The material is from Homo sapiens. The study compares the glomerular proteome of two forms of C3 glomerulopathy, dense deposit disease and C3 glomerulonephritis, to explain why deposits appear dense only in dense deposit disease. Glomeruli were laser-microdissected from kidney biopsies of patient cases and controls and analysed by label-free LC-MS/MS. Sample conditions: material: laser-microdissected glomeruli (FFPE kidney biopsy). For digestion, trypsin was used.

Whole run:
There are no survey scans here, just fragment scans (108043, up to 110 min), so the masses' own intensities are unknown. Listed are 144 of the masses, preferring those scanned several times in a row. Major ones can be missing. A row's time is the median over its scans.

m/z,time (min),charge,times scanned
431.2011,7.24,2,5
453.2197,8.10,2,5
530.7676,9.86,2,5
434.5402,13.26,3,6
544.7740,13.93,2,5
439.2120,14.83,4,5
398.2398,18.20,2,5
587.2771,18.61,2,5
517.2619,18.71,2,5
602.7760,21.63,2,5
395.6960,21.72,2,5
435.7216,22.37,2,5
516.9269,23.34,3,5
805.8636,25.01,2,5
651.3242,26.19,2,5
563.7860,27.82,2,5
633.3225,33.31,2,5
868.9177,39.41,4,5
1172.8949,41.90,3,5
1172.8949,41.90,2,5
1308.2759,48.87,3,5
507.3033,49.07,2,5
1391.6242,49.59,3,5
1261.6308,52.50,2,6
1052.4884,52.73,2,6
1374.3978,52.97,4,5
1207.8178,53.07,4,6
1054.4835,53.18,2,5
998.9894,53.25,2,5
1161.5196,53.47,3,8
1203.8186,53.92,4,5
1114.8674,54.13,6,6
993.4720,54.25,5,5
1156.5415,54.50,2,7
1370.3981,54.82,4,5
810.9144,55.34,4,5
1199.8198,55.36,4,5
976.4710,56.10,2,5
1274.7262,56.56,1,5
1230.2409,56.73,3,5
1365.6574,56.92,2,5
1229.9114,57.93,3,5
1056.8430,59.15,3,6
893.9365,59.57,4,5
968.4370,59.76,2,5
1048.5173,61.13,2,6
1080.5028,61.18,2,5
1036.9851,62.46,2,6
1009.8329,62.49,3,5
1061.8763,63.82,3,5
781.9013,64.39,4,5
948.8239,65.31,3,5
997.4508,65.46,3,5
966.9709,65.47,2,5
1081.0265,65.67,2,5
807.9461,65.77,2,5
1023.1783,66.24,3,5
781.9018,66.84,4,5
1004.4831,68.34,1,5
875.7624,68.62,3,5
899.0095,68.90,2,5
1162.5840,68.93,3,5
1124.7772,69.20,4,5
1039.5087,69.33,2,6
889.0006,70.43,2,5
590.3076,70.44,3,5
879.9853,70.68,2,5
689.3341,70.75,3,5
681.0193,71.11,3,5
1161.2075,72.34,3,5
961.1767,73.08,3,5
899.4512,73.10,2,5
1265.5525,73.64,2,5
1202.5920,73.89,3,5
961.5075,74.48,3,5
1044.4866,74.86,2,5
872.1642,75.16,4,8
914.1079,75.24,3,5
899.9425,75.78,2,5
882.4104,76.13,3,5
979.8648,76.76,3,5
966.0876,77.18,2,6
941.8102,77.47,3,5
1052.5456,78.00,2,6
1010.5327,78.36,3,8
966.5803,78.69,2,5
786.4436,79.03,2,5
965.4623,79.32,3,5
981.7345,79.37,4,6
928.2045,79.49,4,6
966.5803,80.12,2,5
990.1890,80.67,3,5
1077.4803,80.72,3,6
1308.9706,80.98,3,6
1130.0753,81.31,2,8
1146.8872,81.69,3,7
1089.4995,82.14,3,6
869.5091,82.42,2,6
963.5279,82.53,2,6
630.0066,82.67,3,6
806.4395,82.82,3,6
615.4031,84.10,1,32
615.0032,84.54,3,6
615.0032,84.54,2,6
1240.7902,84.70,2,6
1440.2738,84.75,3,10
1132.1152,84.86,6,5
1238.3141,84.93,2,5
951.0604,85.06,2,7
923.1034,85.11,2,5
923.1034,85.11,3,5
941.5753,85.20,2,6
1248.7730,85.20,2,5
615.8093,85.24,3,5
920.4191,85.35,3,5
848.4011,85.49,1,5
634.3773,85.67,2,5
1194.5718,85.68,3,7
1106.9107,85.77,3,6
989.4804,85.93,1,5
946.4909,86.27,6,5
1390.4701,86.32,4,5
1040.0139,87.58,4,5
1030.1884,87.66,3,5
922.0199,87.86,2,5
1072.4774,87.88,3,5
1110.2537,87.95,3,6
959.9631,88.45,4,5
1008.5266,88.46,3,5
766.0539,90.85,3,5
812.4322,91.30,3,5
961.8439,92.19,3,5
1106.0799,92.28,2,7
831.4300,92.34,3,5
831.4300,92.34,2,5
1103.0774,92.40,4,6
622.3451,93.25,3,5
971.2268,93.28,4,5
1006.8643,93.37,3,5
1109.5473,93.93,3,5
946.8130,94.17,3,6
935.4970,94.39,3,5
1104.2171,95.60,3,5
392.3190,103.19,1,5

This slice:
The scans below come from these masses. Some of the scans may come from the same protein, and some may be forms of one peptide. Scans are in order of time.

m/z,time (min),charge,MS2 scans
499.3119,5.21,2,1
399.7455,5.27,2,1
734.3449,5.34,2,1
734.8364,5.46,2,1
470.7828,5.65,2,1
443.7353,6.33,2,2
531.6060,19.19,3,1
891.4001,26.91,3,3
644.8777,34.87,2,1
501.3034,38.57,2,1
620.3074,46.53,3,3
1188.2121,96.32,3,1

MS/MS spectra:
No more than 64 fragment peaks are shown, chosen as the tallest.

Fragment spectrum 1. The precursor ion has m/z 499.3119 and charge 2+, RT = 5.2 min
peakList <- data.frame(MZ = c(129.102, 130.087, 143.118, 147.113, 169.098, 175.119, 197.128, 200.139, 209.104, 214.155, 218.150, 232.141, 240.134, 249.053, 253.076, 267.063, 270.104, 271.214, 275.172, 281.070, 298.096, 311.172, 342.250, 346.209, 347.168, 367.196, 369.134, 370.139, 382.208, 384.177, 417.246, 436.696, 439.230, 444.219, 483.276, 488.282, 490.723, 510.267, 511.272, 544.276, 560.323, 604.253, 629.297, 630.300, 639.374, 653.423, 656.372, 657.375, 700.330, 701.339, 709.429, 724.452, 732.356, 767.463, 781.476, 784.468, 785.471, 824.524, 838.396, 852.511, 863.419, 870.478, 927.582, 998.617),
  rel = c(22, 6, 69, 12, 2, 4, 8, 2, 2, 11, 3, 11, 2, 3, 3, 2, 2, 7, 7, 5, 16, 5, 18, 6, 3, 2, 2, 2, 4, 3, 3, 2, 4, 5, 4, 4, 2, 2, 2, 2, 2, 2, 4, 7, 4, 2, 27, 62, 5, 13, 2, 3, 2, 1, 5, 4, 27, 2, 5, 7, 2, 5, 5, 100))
First choice: AK[Methyl]KPAAAAGAK, 90%
From: Histone H1.4 (H1-4, P10412)
Fragment matches: 129.102 y1-H2O | 130.087 y1-NH3 | 147.113 y1 | 197.128 b2-NH3 | 200.139 y2-H2O | 214.155 b2 | 218.150 y2 | 275.172 y3 | 342.250 b3 | 346.209 y4 | 417.246 y5 | 488.282 y6 | 656.372 y8 | 784.468 y9

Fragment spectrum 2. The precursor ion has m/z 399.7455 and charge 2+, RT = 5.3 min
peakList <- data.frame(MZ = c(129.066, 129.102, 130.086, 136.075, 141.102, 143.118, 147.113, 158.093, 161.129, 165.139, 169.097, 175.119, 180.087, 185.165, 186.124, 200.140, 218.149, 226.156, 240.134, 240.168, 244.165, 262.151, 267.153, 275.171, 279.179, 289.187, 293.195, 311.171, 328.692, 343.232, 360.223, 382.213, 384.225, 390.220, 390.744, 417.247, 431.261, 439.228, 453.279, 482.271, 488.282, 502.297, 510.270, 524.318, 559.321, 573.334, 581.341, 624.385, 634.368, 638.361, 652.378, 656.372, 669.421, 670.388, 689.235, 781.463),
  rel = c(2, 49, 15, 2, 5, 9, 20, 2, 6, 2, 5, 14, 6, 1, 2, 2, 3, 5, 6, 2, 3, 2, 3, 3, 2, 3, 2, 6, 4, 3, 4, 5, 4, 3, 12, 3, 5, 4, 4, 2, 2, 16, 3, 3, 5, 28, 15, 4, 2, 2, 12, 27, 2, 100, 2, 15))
Relative to scan 1, the neutral mass is about 199.13 Da lighter. Recurring here: scan 1's y1, y2, y3, y5, y6 and y8.
First choice: K[Methyl]PAAAAGAK, 80%
From: Histone H1.4 (H1-4, P10412), if the peptide is right
Fragment matches: 129.102 y1-H2O | 130.086 y1-NH3 | 147.113 y1 | 200.140 y2-H2O | 218.149 y2 | 240.134 internal PAA | 240.168 b2 | 275.171 y3 | 293.195 b3-H2O | 311.171 internal PAAA | 328.692 y8++ | 390.744 precursor-H2O++ | 417.247 y5 | 439.228 internal PAAAAG | 453.279 b5 | 488.282 y6 | 524.318 b6 | 559.321 y7 | 581.341 b7 | 624.385 a8 | 634.368 b8-H2O | 652.378 b8 | 656.372 y8

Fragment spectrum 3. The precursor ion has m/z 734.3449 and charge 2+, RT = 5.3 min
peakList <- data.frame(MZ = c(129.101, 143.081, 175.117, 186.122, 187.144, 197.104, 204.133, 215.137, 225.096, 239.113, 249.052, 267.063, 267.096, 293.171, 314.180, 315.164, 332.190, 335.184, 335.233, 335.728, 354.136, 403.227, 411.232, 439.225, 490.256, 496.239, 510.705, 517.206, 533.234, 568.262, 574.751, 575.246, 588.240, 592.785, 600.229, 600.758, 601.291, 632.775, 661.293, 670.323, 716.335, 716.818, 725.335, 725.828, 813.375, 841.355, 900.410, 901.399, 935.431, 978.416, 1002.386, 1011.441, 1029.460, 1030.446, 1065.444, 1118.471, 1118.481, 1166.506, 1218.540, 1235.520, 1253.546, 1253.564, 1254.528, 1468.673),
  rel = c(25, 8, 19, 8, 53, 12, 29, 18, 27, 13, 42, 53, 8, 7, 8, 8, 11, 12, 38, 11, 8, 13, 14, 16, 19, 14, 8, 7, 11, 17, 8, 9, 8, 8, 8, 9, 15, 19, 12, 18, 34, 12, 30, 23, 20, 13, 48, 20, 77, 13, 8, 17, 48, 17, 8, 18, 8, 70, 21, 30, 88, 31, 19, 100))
First choice: TISHESGEHSAQGK, 99%
From: Endomucin (EMCN, Q9ULC0)
Fragment matches: 129.101 y1-H2O | 186.122 y2-H2O | 187.144 a2 | 204.133 y2 | 215.137 b2 | 225.096 internal SH | 314.180 y3-H2O | 315.164 y3-NH3 | 332.190 y3 | 354.136 internal SHE | 403.227 y4 | 411.232 a4 | 439.225 b4 | 490.256 y5 | 533.234 b10++ | 568.262 b5 | 574.751 y11-H2O++ | 575.246 y11-NH3++ | 632.775 b12++ | 661.293 b13++ | 725.335 precursor-H2O++ | 725.828 precursor-NH3++ | 813.375 y8 | 841.355 b8 | 900.410 y9 | 978.416 b9 | 1011.441 y10-H2O | 1029.460 y10 | 1065.444 b10 | 1118.481 b11-H2O | 1166.506 y11 | 1235.520 y12-H2O | 1253.546 y12

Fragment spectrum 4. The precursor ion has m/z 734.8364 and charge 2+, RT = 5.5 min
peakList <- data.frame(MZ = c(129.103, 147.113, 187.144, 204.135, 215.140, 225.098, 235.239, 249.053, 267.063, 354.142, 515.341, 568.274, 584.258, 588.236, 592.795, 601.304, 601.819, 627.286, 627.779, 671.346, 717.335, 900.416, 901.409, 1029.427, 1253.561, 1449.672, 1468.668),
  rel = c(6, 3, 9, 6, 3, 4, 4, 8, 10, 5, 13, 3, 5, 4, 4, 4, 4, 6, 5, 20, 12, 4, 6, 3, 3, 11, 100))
Relative to scan 3, this peptide measures about 0.98 Da heavier. Shared peaks include scan 3's b2, b5 and y2. Shifted by that mass: that scan's y9 to 901.409.
First choice: TISHESGEHSAQ[Deamidated]GK, 80%
From: Endomucin (EMCN, Q9ULC0), if the peptide is right
Fragment matches: 129.103 y1-H2O | 147.113 y1 | 187.144 a2 | 204.135 y2 | 215.140 b2 | 568.274 b5 | 584.258 y11++ | 627.779 y12++ | 901.409 y9 | 1468.668 precursor

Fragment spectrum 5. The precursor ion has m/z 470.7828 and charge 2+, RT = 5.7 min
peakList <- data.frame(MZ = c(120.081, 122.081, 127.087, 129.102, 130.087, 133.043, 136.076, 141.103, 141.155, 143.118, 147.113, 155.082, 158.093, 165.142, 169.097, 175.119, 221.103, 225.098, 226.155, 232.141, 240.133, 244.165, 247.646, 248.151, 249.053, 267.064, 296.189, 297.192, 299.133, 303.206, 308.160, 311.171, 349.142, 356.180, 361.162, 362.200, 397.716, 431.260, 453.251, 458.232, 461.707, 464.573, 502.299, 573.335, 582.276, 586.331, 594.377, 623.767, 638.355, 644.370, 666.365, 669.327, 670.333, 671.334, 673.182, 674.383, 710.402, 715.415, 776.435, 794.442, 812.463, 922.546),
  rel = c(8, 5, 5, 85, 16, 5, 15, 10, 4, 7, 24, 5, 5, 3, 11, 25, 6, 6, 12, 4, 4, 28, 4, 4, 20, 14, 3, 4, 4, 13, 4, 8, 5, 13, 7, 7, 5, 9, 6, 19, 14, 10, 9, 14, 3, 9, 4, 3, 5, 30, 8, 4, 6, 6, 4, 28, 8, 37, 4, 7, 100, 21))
First choice: KPAAAAGAK[Formyl]K, 90%
From: Histone H1.4 (H1-4, P10412)
Fragment matches: 129.102 y1-H2O | 130.087 y1-NH3 | 147.113 y1 | 226.155 b2 | 240.133 internal PAA | 297.192 b3 | 303.206 y2 | 311.171 b8-NH3++ | 431.260 y4 | 502.299 y5 | 573.335 y6 | 638.355 b8 | 644.370 y7 | 715.415 y8 | 776.435 b9-H2O | 794.442 b9 | 812.463 y9

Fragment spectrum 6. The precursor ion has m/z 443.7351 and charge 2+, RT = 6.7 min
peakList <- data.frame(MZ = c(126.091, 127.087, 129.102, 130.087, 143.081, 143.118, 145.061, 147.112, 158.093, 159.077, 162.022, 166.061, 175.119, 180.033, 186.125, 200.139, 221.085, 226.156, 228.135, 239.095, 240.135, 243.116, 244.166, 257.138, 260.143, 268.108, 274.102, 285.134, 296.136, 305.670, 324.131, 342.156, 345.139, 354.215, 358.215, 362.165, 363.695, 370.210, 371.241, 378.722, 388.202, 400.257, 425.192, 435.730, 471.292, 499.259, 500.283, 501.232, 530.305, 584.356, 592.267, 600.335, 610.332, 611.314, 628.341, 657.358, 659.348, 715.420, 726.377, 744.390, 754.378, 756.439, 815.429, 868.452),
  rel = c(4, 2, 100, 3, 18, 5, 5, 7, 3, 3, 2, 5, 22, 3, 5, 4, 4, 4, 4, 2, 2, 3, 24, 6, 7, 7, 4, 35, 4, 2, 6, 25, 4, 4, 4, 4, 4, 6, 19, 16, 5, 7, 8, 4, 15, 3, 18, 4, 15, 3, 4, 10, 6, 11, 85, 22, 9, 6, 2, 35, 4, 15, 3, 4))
First choice: AASGEAK[Formyl]PK, 90%
From: Histone H1.4 (H1-4, P10412) (or a close relative)
Fragment matches: 129.102 y1-H2O | 130.087 y1-NH3 | 143.081 b2 | 147.112 y1 | 226.156 y2-H2O | 244.166 y2 | 274.102 internal SGE | 345.139 internal ASGE | 363.695 y7-H2O++ | 400.257 y3 | 471.292 y4 | 600.335 y5 | 657.358 y6 | 726.377 y7-H2O | 744.390 y7 | 815.429 y8

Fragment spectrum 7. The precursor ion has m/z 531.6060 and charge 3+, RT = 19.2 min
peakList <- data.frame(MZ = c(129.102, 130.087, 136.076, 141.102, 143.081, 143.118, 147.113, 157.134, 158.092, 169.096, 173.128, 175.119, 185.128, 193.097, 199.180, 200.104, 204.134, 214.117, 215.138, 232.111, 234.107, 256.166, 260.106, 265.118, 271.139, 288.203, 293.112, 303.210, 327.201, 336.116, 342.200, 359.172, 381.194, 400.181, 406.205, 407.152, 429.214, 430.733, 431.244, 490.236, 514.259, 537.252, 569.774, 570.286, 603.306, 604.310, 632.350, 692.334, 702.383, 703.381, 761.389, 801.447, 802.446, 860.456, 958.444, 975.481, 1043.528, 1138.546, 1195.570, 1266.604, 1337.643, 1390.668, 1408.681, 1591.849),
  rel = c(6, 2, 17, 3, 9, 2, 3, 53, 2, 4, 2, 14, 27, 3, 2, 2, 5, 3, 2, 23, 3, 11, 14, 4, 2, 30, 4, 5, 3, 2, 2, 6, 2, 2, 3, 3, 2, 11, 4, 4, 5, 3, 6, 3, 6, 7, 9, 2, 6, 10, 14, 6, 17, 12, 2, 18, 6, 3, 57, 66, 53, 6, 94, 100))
First choice: ALAAAGYDVEK[Methyl]NNSR, 90%
From: Histone H1.4 (H1-4, P10412) (or a close relative)
Fragment matches: 136.076 imm. Y | 143.081 internal AA | 157.134 a2 | 158.092 y1-NH3 | 175.119 y1 | 185.128 b2 | 200.104 internal AAG | 214.117 internal AAA | 256.166 b3 | 271.139 internal AAAG | 327.201 b4 | 336.116 internal GYD | 359.172 y3-NH3 | 381.194 y6++ | 407.152 internal AGYD | 430.733 y7++ | 490.236 y4 | 569.774 y9++ | 632.350 y5 | 761.389 y6 | 860.456 y7 | 975.481 y8 | 1138.546 y9 | 1195.570 y10 | 1266.604 y11 | 1337.643 y12 | 1390.668 y13-H2O | 1408.681 y13

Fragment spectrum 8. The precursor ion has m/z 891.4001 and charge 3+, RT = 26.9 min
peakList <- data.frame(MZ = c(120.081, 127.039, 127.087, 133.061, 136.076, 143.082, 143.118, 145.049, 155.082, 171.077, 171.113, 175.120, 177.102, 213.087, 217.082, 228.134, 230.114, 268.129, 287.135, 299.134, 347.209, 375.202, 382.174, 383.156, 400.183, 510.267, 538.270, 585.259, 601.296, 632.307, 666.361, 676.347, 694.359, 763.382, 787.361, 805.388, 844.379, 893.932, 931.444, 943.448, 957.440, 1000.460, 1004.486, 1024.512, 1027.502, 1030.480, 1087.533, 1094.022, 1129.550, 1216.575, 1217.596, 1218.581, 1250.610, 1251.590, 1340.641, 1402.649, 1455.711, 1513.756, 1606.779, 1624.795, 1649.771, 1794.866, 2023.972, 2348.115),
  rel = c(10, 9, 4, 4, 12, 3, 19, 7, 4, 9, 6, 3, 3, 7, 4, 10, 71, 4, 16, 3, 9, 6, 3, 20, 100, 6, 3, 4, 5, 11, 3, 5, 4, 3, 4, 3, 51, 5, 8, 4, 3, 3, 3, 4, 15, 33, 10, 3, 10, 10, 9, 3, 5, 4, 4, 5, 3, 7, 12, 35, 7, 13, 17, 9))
First choice: none found

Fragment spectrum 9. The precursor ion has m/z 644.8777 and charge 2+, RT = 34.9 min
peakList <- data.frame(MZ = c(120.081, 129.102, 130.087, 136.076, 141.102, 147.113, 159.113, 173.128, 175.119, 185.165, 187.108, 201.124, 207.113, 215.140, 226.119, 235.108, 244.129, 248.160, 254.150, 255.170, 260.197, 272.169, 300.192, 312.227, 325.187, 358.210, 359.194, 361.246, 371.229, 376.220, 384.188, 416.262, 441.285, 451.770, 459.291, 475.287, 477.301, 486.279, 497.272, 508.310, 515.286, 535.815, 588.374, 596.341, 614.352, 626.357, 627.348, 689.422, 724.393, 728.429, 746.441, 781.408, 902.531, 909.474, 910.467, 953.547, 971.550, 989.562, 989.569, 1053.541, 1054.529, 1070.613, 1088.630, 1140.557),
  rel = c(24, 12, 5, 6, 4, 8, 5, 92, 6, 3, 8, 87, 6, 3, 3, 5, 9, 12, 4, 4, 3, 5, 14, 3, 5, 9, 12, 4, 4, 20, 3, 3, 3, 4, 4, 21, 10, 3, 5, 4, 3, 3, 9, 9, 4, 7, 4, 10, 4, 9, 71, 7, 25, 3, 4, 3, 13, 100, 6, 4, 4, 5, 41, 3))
First choice: SLVSK[Formyl]GTLVQTK, 90%
From: Histone H1.4 (H1-4, P10412) (or a close relative)
Fragment matches: 129.102 y1-H2O | 130.087 y1-NH3 | 147.113 y1 | 159.113 internal VS-CO | 173.128 a2 | 187.108 internal VS | 201.124 b2 | 215.140 internal TL | 226.119 internal SK[Formyl]-H2O | 244.129 internal SK[Formyl] | 248.160 y2 | 300.192 b3 | 358.210 y3-H2O | 359.194 y3-NH3 | 371.229 internal GTLV | 376.220 y3 | 451.770 y8++ | 475.287 y4 | 486.279 y9-H2O++ | 535.815 y10-H2O++ | 588.374 y5 | 689.422 y6 | 728.429 y7-H2O | 746.441 y7 | 902.531 y8 | 971.550 y9-H2O | 989.562 y9 | 1070.613 y10-H2O | 1088.630 y10

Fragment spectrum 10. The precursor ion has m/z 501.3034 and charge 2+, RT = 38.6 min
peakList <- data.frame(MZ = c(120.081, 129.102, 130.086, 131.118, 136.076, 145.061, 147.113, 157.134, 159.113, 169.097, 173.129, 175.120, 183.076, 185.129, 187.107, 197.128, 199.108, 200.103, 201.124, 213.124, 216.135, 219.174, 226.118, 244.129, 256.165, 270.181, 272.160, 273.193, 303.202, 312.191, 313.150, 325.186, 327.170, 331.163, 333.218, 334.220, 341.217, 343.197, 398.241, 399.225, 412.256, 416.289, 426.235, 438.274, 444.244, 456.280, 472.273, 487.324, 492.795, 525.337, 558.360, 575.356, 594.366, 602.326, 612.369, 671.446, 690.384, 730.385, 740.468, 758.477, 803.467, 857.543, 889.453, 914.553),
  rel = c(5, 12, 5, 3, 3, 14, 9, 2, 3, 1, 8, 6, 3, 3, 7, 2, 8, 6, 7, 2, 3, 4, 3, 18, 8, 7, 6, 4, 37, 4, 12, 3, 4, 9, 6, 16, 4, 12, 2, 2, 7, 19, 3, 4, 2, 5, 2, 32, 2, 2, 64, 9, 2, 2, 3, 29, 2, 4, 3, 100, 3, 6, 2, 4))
First choice: SGVSLAALK[Formyl]K, 90%
From: Histone H1.4 (H1-4, P10412) (or a close relative)
Fragment matches: 129.102 y1-H2O | 130.086 y1-NH3 | 145.061 b2 | 147.113 y1 | 157.134 internal LA-CO | 159.113 internal VS-CO | 169.097 internal VS-H2O | 173.129 internal SL-CO | 185.129 internal LA | 187.107 internal VS | 201.124 internal SL | 216.135 a3 | 226.118 b3-H2O | 244.129 b3 | 256.165 internal LAA | 270.181 internal LK[Formyl] | 272.160 internal SLA | 303.202 y2 | 313.150 b4-H2O | 331.163 b4 | 341.217 internal ALK[Formyl] | 343.197 internal SLAA | 412.256 internal AALK[Formyl] | 416.289 y3 | 426.235 b5-H2O | 444.244 b5 | 487.324 y4 | 558.360 y5 | 671.446 y6 | 740.468 y7-H2O | 758.477 y7 | 857.543 y8

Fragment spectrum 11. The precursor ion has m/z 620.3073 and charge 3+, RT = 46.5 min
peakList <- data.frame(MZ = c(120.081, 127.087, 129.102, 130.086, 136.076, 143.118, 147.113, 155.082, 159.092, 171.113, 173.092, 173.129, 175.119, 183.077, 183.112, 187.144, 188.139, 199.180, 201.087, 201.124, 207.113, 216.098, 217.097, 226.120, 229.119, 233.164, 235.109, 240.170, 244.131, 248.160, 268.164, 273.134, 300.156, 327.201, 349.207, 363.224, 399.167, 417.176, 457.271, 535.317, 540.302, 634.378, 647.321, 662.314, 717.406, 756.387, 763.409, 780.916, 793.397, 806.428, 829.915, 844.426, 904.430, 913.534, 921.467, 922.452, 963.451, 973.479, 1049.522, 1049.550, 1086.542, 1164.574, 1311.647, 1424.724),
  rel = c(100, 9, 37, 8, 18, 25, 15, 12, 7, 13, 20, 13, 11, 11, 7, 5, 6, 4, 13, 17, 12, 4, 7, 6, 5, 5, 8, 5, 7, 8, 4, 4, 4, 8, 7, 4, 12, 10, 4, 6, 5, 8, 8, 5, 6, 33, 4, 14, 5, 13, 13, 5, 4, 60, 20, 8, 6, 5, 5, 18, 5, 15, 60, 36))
First choice: unassigned

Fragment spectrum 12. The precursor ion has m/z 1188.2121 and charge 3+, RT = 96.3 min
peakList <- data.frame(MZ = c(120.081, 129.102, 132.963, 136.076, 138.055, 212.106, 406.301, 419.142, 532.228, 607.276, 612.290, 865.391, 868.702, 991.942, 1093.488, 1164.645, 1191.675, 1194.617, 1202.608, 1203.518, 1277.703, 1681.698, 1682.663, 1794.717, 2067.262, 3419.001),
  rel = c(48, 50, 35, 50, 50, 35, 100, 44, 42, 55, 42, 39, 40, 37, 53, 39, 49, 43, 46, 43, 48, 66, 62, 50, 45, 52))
First choice: SDSEIIGYALDTLYNIISNEEEEEVEEN[Deamidated]STR, 50%
From: General vesicular transport factor p115 (USO1, O60763), if the peptide is right
Fragment matches: 136.076 imm. Y | 419.142 b4 | 532.228 b5 | 607.276 y5 | 865.391 b8 | 1681.698 y14 | 1794.717 y15

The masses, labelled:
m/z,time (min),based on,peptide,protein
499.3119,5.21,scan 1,AK[Methyl]KPAAAAGAK,H1-4
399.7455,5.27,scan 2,K[Methyl]PAAAAGAK (uncertain),"H1-4, if the peptide is right"
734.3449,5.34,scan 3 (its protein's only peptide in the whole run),TISHESGEHSAQGK,EMCN (rests on one peptide)
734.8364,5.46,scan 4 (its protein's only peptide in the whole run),TISHESGEHSAQ[Deamidated]GK (uncertain),"EMCN, if the peptide is right (rests on one peptide)"
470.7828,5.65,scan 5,KPAAAAGAK[Formyl]K,H1-4
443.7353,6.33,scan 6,AASGEAK[Formyl]PK,H1-4 (or a close relative)
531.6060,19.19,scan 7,ALAAAGYDVEK[Methyl]NNSR,H1-4 (or a close relative)
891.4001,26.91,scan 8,unknown,-
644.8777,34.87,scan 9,SLVSK[Formyl]GTLVQTK,H1-4 (or a close relative)
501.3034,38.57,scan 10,SGVSLAALK[Formyl]K,H1-4 (or a close relative)
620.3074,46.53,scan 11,unknown,-
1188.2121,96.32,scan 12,SDSEIIGYALDTLYNIISNEEEEEVEEN[Deamidated]STR (only a guess),"USO1, if the peptide is right"

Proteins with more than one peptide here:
- Scans 1, 5, 6, 7, 9 and 10: 6 peptides of Histone H1.4 (H1-4, P10412). These scans cover residues 55-79, 86-97, 111-119 and 158-169 of its 219 residues. 4 of the peptides could also come from a close relative. Scan 2 may belong here too.